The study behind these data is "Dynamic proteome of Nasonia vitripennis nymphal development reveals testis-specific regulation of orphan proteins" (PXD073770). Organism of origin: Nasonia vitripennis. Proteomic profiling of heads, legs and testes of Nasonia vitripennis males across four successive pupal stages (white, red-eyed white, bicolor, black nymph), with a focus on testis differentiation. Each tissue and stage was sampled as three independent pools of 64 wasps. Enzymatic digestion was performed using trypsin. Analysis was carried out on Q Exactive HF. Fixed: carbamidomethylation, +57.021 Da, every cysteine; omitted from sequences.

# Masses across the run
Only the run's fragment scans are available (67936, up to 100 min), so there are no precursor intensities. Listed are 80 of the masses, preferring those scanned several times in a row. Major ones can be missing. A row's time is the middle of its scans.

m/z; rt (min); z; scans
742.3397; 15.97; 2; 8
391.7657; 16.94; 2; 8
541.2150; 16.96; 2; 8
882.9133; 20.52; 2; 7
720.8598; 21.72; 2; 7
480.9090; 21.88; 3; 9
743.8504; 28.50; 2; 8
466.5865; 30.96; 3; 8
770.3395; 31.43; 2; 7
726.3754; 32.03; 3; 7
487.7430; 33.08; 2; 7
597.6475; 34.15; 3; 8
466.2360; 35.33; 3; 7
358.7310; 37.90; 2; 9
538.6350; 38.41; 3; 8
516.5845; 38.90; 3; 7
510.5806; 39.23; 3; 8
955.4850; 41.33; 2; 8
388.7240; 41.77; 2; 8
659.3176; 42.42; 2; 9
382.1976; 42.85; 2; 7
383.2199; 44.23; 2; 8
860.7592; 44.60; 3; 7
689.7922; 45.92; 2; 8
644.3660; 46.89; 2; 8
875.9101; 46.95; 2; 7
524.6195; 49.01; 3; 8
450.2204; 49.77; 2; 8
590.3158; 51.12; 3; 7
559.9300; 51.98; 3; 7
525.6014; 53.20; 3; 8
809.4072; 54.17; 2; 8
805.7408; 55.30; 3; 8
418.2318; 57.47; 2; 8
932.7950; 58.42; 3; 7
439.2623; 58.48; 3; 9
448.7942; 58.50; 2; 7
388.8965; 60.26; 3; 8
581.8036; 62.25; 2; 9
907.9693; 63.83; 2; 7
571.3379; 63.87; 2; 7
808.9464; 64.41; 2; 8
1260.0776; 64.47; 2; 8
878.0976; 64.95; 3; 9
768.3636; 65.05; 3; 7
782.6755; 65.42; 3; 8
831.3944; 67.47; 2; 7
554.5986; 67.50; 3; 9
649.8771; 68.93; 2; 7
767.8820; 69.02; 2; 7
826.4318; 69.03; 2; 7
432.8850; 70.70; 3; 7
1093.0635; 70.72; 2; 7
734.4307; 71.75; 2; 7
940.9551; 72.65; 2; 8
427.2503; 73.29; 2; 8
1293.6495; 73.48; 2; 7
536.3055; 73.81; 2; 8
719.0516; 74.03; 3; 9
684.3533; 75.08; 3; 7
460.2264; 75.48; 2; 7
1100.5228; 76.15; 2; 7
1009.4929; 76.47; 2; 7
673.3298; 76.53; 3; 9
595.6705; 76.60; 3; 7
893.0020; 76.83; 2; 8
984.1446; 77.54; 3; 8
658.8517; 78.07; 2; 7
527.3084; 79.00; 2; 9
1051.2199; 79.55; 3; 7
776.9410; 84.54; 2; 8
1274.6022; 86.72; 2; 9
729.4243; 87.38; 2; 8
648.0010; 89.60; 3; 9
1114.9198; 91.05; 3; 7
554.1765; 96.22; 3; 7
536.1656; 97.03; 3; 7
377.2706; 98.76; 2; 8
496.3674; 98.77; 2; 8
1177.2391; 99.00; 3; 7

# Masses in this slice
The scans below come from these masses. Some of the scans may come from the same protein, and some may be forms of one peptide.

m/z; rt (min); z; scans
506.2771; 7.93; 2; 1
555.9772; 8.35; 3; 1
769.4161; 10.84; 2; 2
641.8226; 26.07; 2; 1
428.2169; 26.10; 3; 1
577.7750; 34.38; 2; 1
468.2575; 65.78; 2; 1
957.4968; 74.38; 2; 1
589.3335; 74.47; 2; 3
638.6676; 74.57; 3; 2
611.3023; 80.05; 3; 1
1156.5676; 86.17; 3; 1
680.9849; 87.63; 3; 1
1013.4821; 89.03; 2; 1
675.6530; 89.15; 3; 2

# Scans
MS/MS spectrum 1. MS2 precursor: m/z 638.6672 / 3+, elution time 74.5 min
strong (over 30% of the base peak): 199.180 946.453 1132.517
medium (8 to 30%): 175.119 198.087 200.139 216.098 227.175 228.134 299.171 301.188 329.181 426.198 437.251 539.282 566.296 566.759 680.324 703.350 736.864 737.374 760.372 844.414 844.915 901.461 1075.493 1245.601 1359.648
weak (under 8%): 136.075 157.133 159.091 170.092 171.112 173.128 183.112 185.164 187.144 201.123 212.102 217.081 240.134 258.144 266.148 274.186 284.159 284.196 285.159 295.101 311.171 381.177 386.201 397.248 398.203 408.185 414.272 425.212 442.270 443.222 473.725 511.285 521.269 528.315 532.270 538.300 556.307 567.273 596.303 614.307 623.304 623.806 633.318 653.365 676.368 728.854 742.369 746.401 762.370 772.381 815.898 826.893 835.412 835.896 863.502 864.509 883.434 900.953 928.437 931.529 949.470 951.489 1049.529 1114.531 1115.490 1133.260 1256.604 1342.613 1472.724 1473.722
Ion assignments:
m/z 175.12: y1
m/z 274.19: y2
m/z 437.25: y3
m/z 566.30: y4
m/z 703.35: y5
m/z 760.37: y6
m/z 946.45: y7
m/z 473.73: y7^2+
m/z 1075.49: y8
m/z 1132.52: y9
m/z 566.76: y9^2+
m/z 1245.60: y10
m/z 623.30: y10^2+
m/z 1359.65: y11
m/z 680.32: y11^2+
m/z 1472.72: y12
m/z 736.86: y12^2+
m/z 772.38: y13^2+
m/z 815.90: y14^2+
m/z 844.41: y15^2+
m/z 900.95: y16^2+
m/z 227.18: b2
m/z 284.20: b3
m/z 442.27: b5
m/z 742.37: y6-H2O
m/z 928.44: y7-H2O
m/z 1115.49: y9-NH3
m/z 614.31: y10-H2O^2+
m/z 1342.61: y11-NH3
m/z 835.41: y15-H2O^2+
m/z 835.90: y15-NH3^2+
m/z 199.18: a2
m/z 414.27: a5
m/z 171.11: internal LG
m/z 198.09: internal GSA-H2O
m/z 200.14: internal LN-CO
m/z 216.10: internal GSA
m/z 228.13: internal LN
m/z 240.13: internal LGS-H2O
m/z 258.14: internal LGS
m/z 299.17: internal ALN
m/z 329.18: internal LGSA
m/z 386.20: internal SALN
m/z 136.08: immonium Y
m/z 159.09: immonium W
m/z 623.81: y10^2+ 13C
m/z 844.92: y15^2+ 13C
m/z 901.46: y16^2+ 13C
m/z 1473.72: y12 13C
Shortlist:
#1 ILGSALNIGEWGHEYVR [very high]

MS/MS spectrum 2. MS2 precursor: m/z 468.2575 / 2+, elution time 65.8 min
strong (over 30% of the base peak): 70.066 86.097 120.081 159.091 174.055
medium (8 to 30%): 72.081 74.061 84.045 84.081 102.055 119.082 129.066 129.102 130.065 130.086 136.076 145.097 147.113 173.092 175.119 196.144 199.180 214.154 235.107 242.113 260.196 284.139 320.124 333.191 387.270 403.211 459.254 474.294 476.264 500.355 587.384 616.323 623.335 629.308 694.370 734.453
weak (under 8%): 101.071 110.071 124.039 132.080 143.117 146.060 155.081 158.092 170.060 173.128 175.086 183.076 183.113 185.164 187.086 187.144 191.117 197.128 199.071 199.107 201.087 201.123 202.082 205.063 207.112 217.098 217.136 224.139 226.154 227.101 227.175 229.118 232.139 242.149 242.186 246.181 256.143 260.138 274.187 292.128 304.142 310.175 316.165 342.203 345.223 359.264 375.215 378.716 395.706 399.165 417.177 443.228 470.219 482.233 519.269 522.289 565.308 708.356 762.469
Ion assignments:
m/z 175.12: y1
m/z 232.14: y2
m/z 345.22: y3
m/z 476.26: y4
m/z 623.34: y5
m/z 694.37: y6
m/z 242.15: b2
m/z 158.09: y1-NH3
m/z 224.14: b2-H2O
m/z 443.23: b4-NH3
m/z 101.07: a1
m/z 214.15: a2
m/z 459.25: precursor-H2O^2+
m/z 84.05: immonium Q-NH3
m/z 86.10: immonium L/I
m/z 120.08: immonium F
Shortlist:
#1 QLAFMLGR [high]
Another precursor seems to contribute: M[Oxidation]RVPEWIDIVK, 3+, precursor 467.92. Ions: y1 147.11, y2 246.18, b2 304.14, y3 359.26, b3 403.21, y4 474.29, b5 629.31

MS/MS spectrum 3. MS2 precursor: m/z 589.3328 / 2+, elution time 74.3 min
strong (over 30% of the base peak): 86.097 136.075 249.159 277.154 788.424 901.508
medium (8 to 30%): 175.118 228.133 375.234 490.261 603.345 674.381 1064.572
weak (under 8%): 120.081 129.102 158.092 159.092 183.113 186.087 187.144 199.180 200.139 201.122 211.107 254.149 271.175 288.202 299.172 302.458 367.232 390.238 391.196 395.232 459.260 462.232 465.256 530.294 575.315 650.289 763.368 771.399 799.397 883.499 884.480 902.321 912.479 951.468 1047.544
Ion assignments:
m/z 175.12: y1
m/z 288.20: y2
m/z 375.23: y3
m/z 490.26: y4
m/z 603.35: y5
m/z 674.38: y6
m/z 788.42: y7
m/z 901.51: y8
m/z 1064.57: y9
m/z 277.15: b2
m/z 390.24: b3
m/z 575.32: b5
m/z 158.09: y1-NH3
m/z 271.18: y2-NH3
m/z 771.40: y7-NH3
m/z 883.50: y8-H2O
m/z 884.48: y8-NH3
m/z 1047.54: y9-NH3
m/z 249.16: a2
m/z 183.11: internal SL-H2O
m/z 186.09: internal NA
m/z 200.14: internal LN-CO
m/z 201.12: internal SL
m/z 228.13: internal LN
m/z 299.17: internal LNA
m/z 391.20: internal YLN
m/z 462.23: internal YLNA
m/z 86.10: immonium L/I
m/z 136.08: immonium Y
Shortlist:
#1 LYLNALDSLR [very high]

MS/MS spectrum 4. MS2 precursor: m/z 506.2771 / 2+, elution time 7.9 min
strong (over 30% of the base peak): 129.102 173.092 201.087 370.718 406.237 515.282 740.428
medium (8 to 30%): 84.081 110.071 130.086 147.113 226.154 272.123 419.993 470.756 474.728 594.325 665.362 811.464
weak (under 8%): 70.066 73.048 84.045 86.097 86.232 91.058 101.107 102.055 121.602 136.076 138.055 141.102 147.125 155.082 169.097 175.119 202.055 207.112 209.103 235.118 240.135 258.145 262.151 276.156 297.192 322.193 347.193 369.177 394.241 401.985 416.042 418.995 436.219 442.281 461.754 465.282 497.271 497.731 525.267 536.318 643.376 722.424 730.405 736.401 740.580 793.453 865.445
Ion assignments:
m/z 147.11: y1
m/z 276.16: y2
m/z 347.19: y3
m/z 515.28: y5
m/z 258.15: y5^2+
m/z 643.38: y6
m/z 322.19: y6^2+
m/z 740.43: y7
m/z 370.72: y7^2+
m/z 811.46: y8
m/z 406.24: y8^2+
m/z 470.76: y9^2+
m/z 201.09: b2
m/z 272.12: b3
m/z 369.18: b4
m/z 497.27: b5
m/z 594.33: b6
m/z 665.36: b7
m/z 736.40: b8
m/z 865.45: b9
m/z 129.10: y1-H2O
m/z 130.09: y1-NH3
m/z 722.42: y7-H2O
m/z 793.45: y8-H2O
m/z 461.75: y9-H2O^2+
m/z 240.14: b5-H2O^2+
m/z 173.09: a2
m/z 141.10: internal AP-CO
m/z 169.10: internal AP
m/z 226.15: internal PK
m/z 297.19: internal APK
m/z 394.24: internal APKP
m/z 465.28: internal PKPAA
m/z 70.07: immonium P
m/z 84.05: immonium E-H2O
m/z 84.08: immonium K-NH3
m/z 101.11: immonium K
m/z 102.06: immonium E
Shortlist:
#1 AEAPKPAAEK [very high]

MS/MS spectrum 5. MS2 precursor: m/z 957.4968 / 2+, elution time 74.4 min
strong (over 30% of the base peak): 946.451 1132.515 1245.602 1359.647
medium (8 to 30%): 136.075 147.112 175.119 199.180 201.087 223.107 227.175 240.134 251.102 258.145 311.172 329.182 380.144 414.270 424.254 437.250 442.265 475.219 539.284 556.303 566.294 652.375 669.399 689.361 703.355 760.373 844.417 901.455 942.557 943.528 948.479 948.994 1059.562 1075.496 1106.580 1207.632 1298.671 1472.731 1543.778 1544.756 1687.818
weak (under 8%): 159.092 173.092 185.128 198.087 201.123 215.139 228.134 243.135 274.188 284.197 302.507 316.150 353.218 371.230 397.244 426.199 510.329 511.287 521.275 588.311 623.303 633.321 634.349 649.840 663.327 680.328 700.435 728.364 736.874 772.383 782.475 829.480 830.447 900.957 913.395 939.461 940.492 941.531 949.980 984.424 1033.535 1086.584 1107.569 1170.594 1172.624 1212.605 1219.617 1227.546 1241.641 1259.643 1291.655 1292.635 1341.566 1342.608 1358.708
Same neutral mass as scan 1, in a different charge state and at about the same time. Shared peaks include scan 1's y10^2+, y11, y11^2+, y12, y12^2+, y13^2+, y15^2+ and y16^2+.
Ion assignments:
m/z 175.12: y1
m/z 274.19: y2
m/z 437.25: y3
m/z 566.29: y4
m/z 703.36: y5
m/z 760.37: y6
m/z 946.45: y7
m/z 1075.50: y8
m/z 1132.52: y9
m/z 1245.60: y10
m/z 623.30: y10^2+
m/z 1359.65: y11
m/z 680.33: y11^2+
m/z 1472.73: y12
m/z 736.87: y12^2+
m/z 1543.78: y13
m/z 772.38: y13^2+
m/z 1687.82: y15
m/z 844.42: y15^2+
m/z 900.96: y16^2+
m/z 227.18: b2
m/z 284.20: b3
m/z 371.23: b4
m/z 442.27: b5
m/z 669.40: b7
m/z 782.48: b8
m/z 1342.61: y11-NH3
m/z 728.36: y12-NH3^2+
m/z 353.22: b4-H2O
m/z 424.25: b5-H2O
m/z 652.38: b7-NH3
m/z 199.18: a2
m/z 414.27: a5
m/z 948.48: precursor-H2O^2+
m/z 948.99: precursor-NH3^2+
m/z 185.13: internal AL
m/z 228.13: internal LN
m/z 240.13: internal LGS-H2O
m/z 258.15: internal LGS
m/z 329.18: internal LGSA
m/z 136.08: immonium Y
m/z 159.09: immonium W
m/z 901.46: y16^2+ 13C
Shortlist:
#1 ILGSALNIGEWGHEYVR [very high]

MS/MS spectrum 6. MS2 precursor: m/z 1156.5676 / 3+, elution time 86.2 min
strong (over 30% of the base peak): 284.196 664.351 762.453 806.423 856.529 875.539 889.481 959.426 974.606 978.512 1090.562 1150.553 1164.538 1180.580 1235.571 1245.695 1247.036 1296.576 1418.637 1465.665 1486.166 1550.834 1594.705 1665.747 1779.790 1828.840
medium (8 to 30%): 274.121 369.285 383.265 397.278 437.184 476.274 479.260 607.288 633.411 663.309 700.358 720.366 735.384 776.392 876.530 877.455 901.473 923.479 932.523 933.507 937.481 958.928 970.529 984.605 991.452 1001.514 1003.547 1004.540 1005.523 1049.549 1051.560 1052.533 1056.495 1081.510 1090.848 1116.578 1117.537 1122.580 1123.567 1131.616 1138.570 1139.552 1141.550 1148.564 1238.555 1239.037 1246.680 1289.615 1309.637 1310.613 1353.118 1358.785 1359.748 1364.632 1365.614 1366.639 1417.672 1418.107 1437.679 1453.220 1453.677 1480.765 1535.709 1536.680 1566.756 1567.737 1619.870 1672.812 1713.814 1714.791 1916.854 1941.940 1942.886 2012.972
Ion assignments:
m/z 663.31: y5
m/z 776.39: y6
m/z 889.48: y7
m/z 1164.54: y9
m/z 1235.57: y10
m/z 1364.63: y11
m/z 1465.67: y12
m/z 1594.71: y13
m/z 1665.75: y14
m/z 1779.79: y15
m/z 1916.85: y16
m/z 958.93: y16^2+
m/z 1247.04: y21^2+
m/z 1296.58: y22^2+
m/z 1353.12: y23^2+
m/z 1486.17: y25^2+
m/z 1535.71: y26^2+
m/z 284.20: b3
m/z 397.28: b4
m/z 633.41: b6
m/z 762.45: b7
m/z 875.54: b8
m/z 974.61: b9
m/z 1550.83: b14
m/z 901.47: b16^2+
m/z 1001.51: b18^2+
m/z 1116.58: b20^2+
m/z 1289.62: b23^2+
m/z 1238.56: y21-NH3^2+
m/z 369.29: a4
m/z 1150.55: precursor-NH3^3+
m/z 383.27: internal IGLV
m/z 479.26: internal LVHE
m/z 959.43: y16^2+ 13C
Shortlist:
#1 LIGLVHEIVPYNMAHNAETEACDLLMEIDR picked at isotope +1 [very high]

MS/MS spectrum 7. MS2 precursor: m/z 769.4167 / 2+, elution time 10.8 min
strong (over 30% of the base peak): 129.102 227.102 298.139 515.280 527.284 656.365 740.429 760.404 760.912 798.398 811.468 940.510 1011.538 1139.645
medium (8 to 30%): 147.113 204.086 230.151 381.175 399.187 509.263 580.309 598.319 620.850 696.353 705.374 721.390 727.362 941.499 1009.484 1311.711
Against scan 4, the neutral mass is about 526.28 Da heavier. Recurring here: that scan's y1, y5, y7 and y8. Moved by the same mass: that scan's b2 to 727.36 (b7 here), b3 to 798.40 (b8 here).
Ion assignments:
m/z 147.11: y1
m/z 515.28: y5
m/z 740.43: y7
m/z 811.47: y8
m/z 940.51: y9
m/z 1011.54: y10
m/z 1139.65: y11
m/z 620.85: y12^2+
m/z 1311.71: y13
m/z 656.37: y13^2+
m/z 227.10: b2
m/z 298.14: b3
m/z 399.19: b4
m/z 527.28: b5
m/z 598.32: b6
m/z 727.36: b7
m/z 798.40: b8
m/z 696.35: b14^2+
m/z 129.10: y1-H2O
m/z 381.18: b4-H2O
m/z 580.31: b6-H2O
m/z 760.40: precursor-H2O^2+
m/z 230.15: internal TK
m/z 760.91: precursor-H2O^2+ 13C
Shortlist:
#1 PEATKAEAPKPAAEK [very high]

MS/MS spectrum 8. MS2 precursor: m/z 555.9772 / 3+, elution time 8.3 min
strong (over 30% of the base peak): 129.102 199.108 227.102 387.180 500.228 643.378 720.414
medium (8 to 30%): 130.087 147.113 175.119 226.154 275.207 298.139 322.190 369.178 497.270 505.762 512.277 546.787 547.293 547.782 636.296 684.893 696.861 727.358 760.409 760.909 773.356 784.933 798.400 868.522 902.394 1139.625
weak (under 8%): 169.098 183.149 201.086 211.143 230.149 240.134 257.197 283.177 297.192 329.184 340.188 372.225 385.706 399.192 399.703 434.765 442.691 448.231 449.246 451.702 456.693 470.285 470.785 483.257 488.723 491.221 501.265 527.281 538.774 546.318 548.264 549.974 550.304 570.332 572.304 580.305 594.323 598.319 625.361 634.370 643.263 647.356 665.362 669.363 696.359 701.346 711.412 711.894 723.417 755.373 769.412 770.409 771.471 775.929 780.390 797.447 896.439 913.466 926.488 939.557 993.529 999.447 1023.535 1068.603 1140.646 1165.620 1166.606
Relative to scan 7, the neutral mass is about 128.09 Da heavier. Shared peaks include that scan's b3, b4, b5, b6, b7, b8, b14^2+ and y1. Shifted by that mass, divided by the ion's charge: that scan's y5 to 643.38 (y6 here), y7 to 868.52 (y8 here), y8 to 939.56 (y9 here), y9 to 1068.60 (y10 here), y12^2+ to 684.89 (y13^2+ here).
Ion assignments:
m/z 147.11: y1
m/z 275.21: y2
m/z 546.32: y5
m/z 643.38: y6
m/z 322.19: y6^2+
m/z 771.47: y7
m/z 868.52: y8
m/z 434.77: y8^2+
m/z 939.56: y9
m/z 470.29: y9^2+
m/z 1068.60: y10
m/z 634.37: y12^2+
m/z 684.89: y13^2+
m/z 720.41: y14^2+
m/z 784.93: y15^2+
m/z 227.10: b2
m/z 298.14: b3
m/z 399.19: b4
m/z 527.28: b5
m/z 598.32: b6
m/z 727.36: b7
m/z 798.40: b8
m/z 399.70: b8^2+
m/z 448.23: b9^2+
m/z 1023.54: b10
m/z 512.28: b10^2+
m/z 696.36: b14^2+
m/z 760.41: b15^2+
m/z 129.10: y1-H2O
m/z 130.09: y1-NH3
m/z 257.20: y2-H2O
m/z 625.36: y6-H2O
m/z 711.41: y14-H2O^2+
m/z 711.89: y14-NH3^2+
m/z 775.93: y15-H2O^2+
m/z 580.31: b6-H2O
m/z 780.39: b8-H2O
m/z 199.11: a2
m/z 549.97: precursor-H2O^3+
m/z 550.30: precursor-NH3^3+
m/z 169.10: internal AP
m/z 201.09: internal EA
m/z 226.15: internal PK
m/z 230.15: internal TK
m/z 240.13: internal PAA
m/z 297.19: internal APK
m/z 329.18: internal KAE
m/z 369.18: internal AEAP
m/z 372.23: internal ATKA
m/z 497.27: internal PAAEK
m/z 594.32: internal PKPAAE
m/z 696.86: b14^2+ 13C
m/z 760.91: b15^2+ 13C
Shortlist:
#1 PEATKAEAPKPAAEKK [very high]
Another precursor seems to contribute: IPEHGESTSR, 2+, precursor 556.77. Ions: y1 175.12, b2 211.14, b3 340.19, y6 636.30, y7 773.36, y8 902.39, y9 999.45

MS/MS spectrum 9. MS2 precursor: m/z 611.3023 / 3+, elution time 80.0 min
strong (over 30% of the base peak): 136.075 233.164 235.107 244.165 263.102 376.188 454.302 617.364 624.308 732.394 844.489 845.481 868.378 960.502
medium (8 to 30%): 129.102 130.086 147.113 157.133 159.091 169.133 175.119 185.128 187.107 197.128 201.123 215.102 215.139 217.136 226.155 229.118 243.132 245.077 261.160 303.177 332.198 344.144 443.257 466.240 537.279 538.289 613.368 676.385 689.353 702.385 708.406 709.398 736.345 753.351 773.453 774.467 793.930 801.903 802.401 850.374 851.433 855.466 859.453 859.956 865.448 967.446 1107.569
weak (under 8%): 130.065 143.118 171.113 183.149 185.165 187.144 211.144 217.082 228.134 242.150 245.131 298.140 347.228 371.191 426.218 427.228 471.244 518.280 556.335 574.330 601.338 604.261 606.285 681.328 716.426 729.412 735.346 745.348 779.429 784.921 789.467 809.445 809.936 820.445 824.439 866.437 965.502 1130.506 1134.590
Ion assignments:
m/z 175.12: y1
m/z 303.18: y2
m/z 466.24: y3
m/z 537.28: y4
m/z 624.31: y5
m/z 753.35: y6
m/z 868.38: y7
m/z 967.45: y8
m/z 1130.51: y9
m/z 185.13: b2
m/z 332.20: b3
m/z 702.39: b6
m/z 865.45: b7
m/z 735.35: y6-H2O
m/z 850.37: y7-H2O
m/z 157.13: a2
m/z 344.14: internal VDE
m/z 371.19: internal LEQ
m/z 136.08: immonium Y
Shortlist:
#1 LAFLEQYVDESAYQR [very high]
Another precursor seems to contribute: DFIAGGVAAAISK, 2+, precursor 610.34. Ions: y1 147.11, b2 263.10, y3 347.23, b3 376.19, y8 716.43, y9 773.45, y10 844.49

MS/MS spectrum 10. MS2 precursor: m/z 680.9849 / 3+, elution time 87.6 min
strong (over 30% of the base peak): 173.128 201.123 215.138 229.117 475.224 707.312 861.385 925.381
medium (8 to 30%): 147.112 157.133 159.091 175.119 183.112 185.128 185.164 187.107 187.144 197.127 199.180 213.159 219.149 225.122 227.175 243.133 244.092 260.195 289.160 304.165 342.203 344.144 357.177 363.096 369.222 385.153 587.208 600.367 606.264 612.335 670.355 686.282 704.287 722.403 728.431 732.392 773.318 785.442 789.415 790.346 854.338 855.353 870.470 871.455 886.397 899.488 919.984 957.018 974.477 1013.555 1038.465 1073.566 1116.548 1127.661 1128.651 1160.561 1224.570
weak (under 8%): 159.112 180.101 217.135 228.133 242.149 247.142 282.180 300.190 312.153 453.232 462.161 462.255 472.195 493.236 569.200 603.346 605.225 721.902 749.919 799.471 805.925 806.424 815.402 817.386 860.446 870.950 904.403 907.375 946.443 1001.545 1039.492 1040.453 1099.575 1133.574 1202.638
Ion assignments:
m/z 175.12: y1
m/z 289.16: y2
m/z 475.22: y4
m/z 606.26: y5
m/z 707.31: y6
m/z 854.34: y7
m/z 925.38: y8
m/z 1038.47: y9
m/z 1224.57: y11
m/z 243.13: b2
m/z 605.23: b5
m/z 704.29: b6
m/z 904.40: b8
m/z 1116.55: b10
m/z 790.35: y7-CH4SO
m/z 861.39: y8-CH4SO
m/z 907.38: y8-H2O
m/z 1160.56: y11-CH4SO
m/z 225.12: b2-H2O
m/z 385.15: b3-H2O
m/z 587.21: b5-H2O
m/z 686.28: b6-H2O
m/z 886.40: b8-H2O
m/z 215.14: a2
m/z 282.18: internal VIS-H2O
m/z 300.19: internal VIS
m/z 363.10: internal CSD
m/z 462.16: internal CSDV
Shortlist:
#1 ELCSDVISVLAM[Oxidation]TMGENR [very high]

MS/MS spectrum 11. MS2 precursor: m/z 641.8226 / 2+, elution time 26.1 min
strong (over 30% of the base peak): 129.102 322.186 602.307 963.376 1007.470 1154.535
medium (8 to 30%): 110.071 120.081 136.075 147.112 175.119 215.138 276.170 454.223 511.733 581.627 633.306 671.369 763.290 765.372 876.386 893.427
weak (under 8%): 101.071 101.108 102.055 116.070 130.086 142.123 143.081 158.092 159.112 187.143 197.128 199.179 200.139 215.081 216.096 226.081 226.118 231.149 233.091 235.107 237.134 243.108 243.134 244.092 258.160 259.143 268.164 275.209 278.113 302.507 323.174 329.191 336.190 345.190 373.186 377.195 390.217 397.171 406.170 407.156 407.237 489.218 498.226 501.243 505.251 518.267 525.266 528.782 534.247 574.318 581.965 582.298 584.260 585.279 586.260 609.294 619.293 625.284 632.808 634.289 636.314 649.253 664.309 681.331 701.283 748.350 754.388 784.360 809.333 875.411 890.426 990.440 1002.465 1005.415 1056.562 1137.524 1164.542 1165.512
Ion assignments:
m/z 175.12: y1
m/z 377.20: y3
m/z 505.25: y4
m/z 602.31: y5
m/z 765.37: y6
m/z 893.43: y7
m/z 1007.47: y8
m/z 1154.54: y9
m/z 276.17: b2
m/z 390.22: b3
m/z 518.27: b4
m/z 681.33: b5
m/z 158.09: y1-NH3
m/z 585.28: y5-NH3
m/z 748.35: y6-NH3
m/z 990.44: y8-NH3
m/z 1137.52: y9-NH3
m/z 258.16: b2-H2O
m/z 259.14: b2-NH3
m/z 373.19: b3-NH3
m/z 501.24: b4-NH3
m/z 664.31: b5-NH3
m/z 101.11: a1
m/z 632.81: precursor-H2O^2+
m/z 633.31: precursor-NH3^2+
m/z 226.12: internal PQ
m/z 243.11: internal NQ
m/z 406.17: internal NQY
m/z 101.07: immonium Q
m/z 120.08: immonium F
m/z 136.08: immonium Y
Shortlist:
#1 KFNQYPQAMR [very high]

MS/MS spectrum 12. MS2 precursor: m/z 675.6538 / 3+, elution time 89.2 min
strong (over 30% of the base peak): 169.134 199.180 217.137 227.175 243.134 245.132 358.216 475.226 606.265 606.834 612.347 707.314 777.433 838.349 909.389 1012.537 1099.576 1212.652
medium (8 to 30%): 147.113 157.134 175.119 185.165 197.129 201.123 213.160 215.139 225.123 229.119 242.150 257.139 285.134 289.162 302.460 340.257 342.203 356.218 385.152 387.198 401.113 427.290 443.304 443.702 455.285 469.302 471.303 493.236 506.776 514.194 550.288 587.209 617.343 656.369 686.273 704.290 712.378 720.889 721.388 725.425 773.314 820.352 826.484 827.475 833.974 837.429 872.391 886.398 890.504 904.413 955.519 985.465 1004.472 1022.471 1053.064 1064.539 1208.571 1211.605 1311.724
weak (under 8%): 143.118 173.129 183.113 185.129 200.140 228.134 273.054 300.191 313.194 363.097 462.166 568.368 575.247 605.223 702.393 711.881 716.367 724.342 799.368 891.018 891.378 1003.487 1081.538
Compared with scan 10, the neutral mass is about 15.99 Da lighter. Recurring here: scan 10's b5, b6, b8, y1, y2, y4, y5 and y6. Moved by the same mass: that scan's y7 to 838.35, y8 to 909.39, y9 to 1022.47, y11 to 1208.57.
Ion assignments:
m/z 175.12: y1
m/z 289.16: y2
m/z 475.23: y4
m/z 606.27: y5
m/z 707.31: y6
m/z 838.35: y7
m/z 909.39: y8
m/z 1022.47: y9
m/z 1208.57: y11
m/z 243.13: b2
m/z 605.22: b5
m/z 704.29: b6
m/z 904.41: b8
m/z 1003.49: b9
m/z 820.35: y7-H2O
m/z 891.38: y8-H2O
m/z 1004.47: y9-H2O
m/z 225.12: b2-H2O
m/z 385.15: b3-H2O
m/z 587.21: b5-H2O
m/z 686.27: b6-H2O
m/z 799.37: b7-H2O
m/z 886.40: b8-H2O
m/z 985.47: b9-H2O
m/z 215.14: a2
m/z 300.19: internal VIS
m/z 363.10: internal CSD
m/z 462.17: internal CSDV
Shortlist:
#1 ELCSDVISVLAMTMGENR [very high]
Another precursor seems to contribute: LMLLLEVISGETLPKPDR, 3+, precursor 675.39. Ions: b2 245.13, b3 358.22, y3 387.20, b4 471.30, y5 612.35, y6 725.43, y8 955.52, y9 1012.54, y10 1099.58, y11 1212.65, y12 1311.72

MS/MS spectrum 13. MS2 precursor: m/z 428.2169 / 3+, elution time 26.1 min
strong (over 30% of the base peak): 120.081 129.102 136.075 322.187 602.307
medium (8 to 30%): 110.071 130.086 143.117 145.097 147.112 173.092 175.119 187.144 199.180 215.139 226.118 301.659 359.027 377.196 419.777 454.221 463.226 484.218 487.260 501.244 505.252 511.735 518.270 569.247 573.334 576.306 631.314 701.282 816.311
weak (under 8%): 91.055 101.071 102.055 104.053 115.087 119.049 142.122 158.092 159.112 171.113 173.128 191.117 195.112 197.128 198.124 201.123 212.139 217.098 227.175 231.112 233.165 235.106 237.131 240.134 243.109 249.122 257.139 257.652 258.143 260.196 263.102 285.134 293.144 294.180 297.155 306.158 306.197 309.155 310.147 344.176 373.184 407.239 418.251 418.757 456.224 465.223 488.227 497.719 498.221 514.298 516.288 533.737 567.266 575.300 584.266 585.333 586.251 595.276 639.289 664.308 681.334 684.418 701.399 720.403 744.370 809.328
Same neutral mass as scan 11, at another charge and at about the same time. Recurring here: scan 11's b4, b5, y1, y3, y4 and y5.
Ion assignments:
m/z 175.12: y1
m/z 306.16: y2
m/z 377.20: y3
m/z 505.25: y4
m/z 602.31: y5
m/z 301.66: y5^2+
m/z 518.27: b4
m/z 681.33: b5
m/z 158.09: y1-NH3
m/z 488.23: y4-NH3
m/z 293.14: y5-NH3^2+
m/z 373.18: b3-NH3
m/z 501.24: b4-NH3
m/z 664.31: b5-NH3
m/z 297.16: internal PQA
m/z 101.07: immonium Q
m/z 104.05: immonium M
m/z 120.08: immonium F
m/z 136.08: immonium Y
Shortlist:
#1 KFNQYPQAMR [very high]

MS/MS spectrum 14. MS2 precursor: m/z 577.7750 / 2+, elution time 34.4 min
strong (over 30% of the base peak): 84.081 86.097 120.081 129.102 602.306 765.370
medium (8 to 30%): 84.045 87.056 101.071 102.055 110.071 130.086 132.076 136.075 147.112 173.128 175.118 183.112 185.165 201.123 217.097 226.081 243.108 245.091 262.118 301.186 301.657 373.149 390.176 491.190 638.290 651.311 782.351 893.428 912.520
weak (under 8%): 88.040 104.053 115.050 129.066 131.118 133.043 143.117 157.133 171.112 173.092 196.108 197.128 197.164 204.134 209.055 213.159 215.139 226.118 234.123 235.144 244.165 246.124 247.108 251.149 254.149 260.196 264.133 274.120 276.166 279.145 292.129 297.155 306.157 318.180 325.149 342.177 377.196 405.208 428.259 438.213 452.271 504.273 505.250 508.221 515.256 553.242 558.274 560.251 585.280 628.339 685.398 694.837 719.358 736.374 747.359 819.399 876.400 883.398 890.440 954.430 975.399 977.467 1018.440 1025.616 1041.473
Relative to scan 13, the neutral mass is about 128.09 Da lighter. Shared peaks include that scan's y1, y2, y3, y4, y5 and y5^2+. Moved by the same mass: that scan's b4 to 390.18 (b3 here), b5 to 553.24 (b4 here).
Ion assignments:
m/z 175.12: y1
m/z 306.16: y2
m/z 377.20: y3
m/z 505.25: y4
m/z 602.31: y5
m/z 301.66: y5^2+
m/z 765.37: y6
m/z 893.43: y7
m/z 262.12: b2
m/z 390.18: b3
m/z 553.24: b4
m/z 585.28: y5-NH3
m/z 876.40: y7-NH3
m/z 245.09: b2-NH3
m/z 373.15: b3-NH3
m/z 234.12: a2
m/z 297.16: internal PQA
m/z 84.05: immonium Q-NH3
m/z 87.06: immonium N
m/z 101.07: immonium Q
m/z 104.05: immonium M
m/z 120.08: immonium F
m/z 136.08: immonium Y
Shortlist:
#1 FNQYPQAMR [very high]

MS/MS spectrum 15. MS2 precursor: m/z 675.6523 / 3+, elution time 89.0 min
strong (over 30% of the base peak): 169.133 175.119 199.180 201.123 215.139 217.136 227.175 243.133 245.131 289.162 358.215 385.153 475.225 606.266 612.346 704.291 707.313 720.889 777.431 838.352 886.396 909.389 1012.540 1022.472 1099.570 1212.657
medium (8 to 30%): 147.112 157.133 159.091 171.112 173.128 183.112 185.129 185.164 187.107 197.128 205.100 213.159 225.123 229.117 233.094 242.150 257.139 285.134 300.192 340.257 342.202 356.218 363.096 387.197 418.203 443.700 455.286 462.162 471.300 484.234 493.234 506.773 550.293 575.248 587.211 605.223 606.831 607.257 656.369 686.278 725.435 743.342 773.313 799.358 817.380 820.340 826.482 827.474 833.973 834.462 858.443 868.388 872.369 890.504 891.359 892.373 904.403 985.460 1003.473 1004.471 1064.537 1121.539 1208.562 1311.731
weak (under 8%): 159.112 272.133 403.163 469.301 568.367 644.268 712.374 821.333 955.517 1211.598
Same precursor as scan 12 and at about the same time. Shared peaks include scan 12's y2, y4, y5, y6, y7, y8, y9 and y11.
Ion assignments:
m/z 175.12: y1
m/z 289.16: y2
m/z 418.20: y3
m/z 475.23: y4
m/z 606.27: y5
m/z 707.31: y6
m/z 838.35: y7
m/z 909.39: y8
m/z 1022.47: y9
m/z 1121.54: y10
m/z 1208.56: y11
m/z 243.13: b2
m/z 403.16: b3
m/z 605.22: b5
m/z 704.29: b6
m/z 817.38: b7
m/z 904.40: b8
m/z 1003.47: b9
m/z 272.13: y2-NH3
m/z 820.34: y7-H2O
m/z 821.33: y7-NH3
m/z 1004.47: y9-H2O
m/z 225.12: b2-H2O
m/z 385.15: b3-H2O
m/z 587.21: b5-H2O
m/z 686.28: b6-H2O
m/z 799.36: b7-H2O
m/z 886.40: b8-H2O
m/z 985.46: b9-H2O
m/z 215.14: a2
m/z 157.13: internal LA-CO
m/z 159.11: internal SV-CO
m/z 173.13: internal IS-CO
m/z 183.11: internal IS-H2O
m/z 185.13: internal LA
m/z 185.16: internal VI-CO
m/z 187.11: internal SV
m/z 201.12: internal IS
m/z 205.10: internal MT-CO
m/z 213.16: internal VI
m/z 233.09: internal MT
m/z 300.19: internal VIS
m/z 363.10: internal CSD
m/z 462.16: internal CSDV
Shortlist:
#1 ELCSDVISVLAMTMGENR [very high]
Another precursor seems to contribute: LMLLLEVISGETLPKPDR, 3+, precursor 675.39. Ions: b2 245.13, b3 358.22, y3 387.20, b4 471.30, y5 612.35, y8 955.52, y9 1012.54, y10 1099.57, y11 1212.66, y12 1311.73

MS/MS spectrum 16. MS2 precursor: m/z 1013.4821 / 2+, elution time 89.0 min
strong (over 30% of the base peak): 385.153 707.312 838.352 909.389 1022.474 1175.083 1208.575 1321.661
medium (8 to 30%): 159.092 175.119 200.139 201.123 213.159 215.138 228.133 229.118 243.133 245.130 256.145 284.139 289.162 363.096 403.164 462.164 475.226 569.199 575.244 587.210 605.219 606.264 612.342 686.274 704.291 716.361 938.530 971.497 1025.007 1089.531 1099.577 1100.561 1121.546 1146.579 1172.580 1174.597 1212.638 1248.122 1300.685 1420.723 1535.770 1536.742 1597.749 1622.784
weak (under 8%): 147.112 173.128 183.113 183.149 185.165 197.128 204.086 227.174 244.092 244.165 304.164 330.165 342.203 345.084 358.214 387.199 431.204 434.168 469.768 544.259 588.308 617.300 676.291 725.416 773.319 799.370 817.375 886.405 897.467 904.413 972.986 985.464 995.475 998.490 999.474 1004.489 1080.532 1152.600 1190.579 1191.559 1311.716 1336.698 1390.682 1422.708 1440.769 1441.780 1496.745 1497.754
Ion assignments:
m/z 175.12: y1
m/z 289.16: y2
m/z 475.23: y4
m/z 606.26: y5
m/z 707.31: y6
m/z 838.35: y7
m/z 909.39: y8
m/z 1022.47: y9
m/z 1121.55: y10
m/z 1208.58: y11
m/z 1321.66: y12
m/z 1420.72: y13
m/z 1622.78: y15
m/z 243.13: b2
m/z 403.16: b3
m/z 605.22: b5
m/z 704.29: b6
m/z 817.38: b7
m/z 904.41: b8
m/z 385.15: b3-H2O
m/z 587.21: b5-H2O
m/z 686.27: b6-H2O
m/z 799.37: b7-H2O
m/z 985.46: b9-H2O
m/z 215.14: a2
m/z 676.29: a6
m/z 173.13: internal IS-CO
m/z 183.11: internal IS-H2O
m/z 185.17: internal VI-CO
m/z 201.12: internal IS
m/z 213.16: internal VI
m/z 244.09: internal EN
m/z 345.08: internal CSD-H2O
m/z 363.10: internal CSD
m/z 462.16: internal CSDV
Shortlist:
#1 ELCSDVISVLAMTMGENR picked at isotope +1 [very high]

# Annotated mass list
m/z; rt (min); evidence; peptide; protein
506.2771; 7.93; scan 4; AEAPKPAAEK; 26S proteasome non-ATPase regulatory subunit 2 (A0A7M7GEY0)
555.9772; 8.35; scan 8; PEATKAEAPKPAAEKK; 26S proteasome non-ATPase regulatory subunit 2 (A0A7M7GEY0)
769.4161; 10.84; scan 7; PEATKAEAPKPAAEK; 26S proteasome non-ATPase regulatory subunit 2 (A0A7M7GEY0)
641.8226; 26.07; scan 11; KFNQYPQAMR; 26S proteasome non-ATPase regulatory subunit 2 (A0A7M7GEY0)
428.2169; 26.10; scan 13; KFNQYPQAMR; 26S proteasome non-ATPase regulatory subunit 2 (A0A7M7GEY0)
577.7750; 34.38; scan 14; FNQYPQAMR; 26S proteasome non-ATPase regulatory subunit 2 (A0A7M7GEY0)
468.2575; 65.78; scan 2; QLAFMLGR; 26S proteasome non-ATPase regulatory subunit 2 (A0A7M7GEY0)
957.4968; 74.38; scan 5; ILGSALNIGEWGHEYVR; 26S proteasome non-ATPase regulatory subunit 2 (A0A7M7GEY0)
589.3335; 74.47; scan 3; LYLNALDSLR; 26S proteasome non-ATPase regulatory subunit 2 (A0A7M7GEY0)
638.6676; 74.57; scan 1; ILGSALNIGEWGHEYVR; 26S proteasome non-ATPase regulatory subunit 2 (A0A7M7GEY0)
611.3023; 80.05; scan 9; LAFLEQYVDESAYQR; 26S proteasome non-ATPase regulatory subunit 2 (A0A7M7GEY0)
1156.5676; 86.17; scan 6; LIGLVHEIVPYNMAHNAETEACDLLMEIDR picked at isotope +1; 26S proteasome non-ATPase regulatory subunit 2 (A0A7M7GEY0)
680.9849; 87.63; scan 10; ELCSDVISVLAM[Oxidation]TMGENR; 26S proteasome non-ATPase regulatory subunit 2 (A0A7M7GEY0)
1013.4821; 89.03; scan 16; ELCSDVISVLAMTMGENR picked at isotope +1; 26S proteasome non-ATPase regulatory subunit 2 (A0A7M7GEY0)
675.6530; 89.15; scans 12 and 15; ELCSDVISVLAMTMGENR; 26S proteasome non-ATPase regulatory subunit 2 (A0A7M7GEY0)

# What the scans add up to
- Scans 1, 2, 3, 4, 5, 6, 7, 8, 9, 10, 11, 12, 13, 14, 15 and 16: 11 peptides of 26S proteasome non-ATPase regulatory subunit 2 (100121377, A0A7M7GEY0). These scans cover residues 2-17, 52-61, 102-119, 126-142, 167-211, 241-250 and 276-283 of its 893 residues.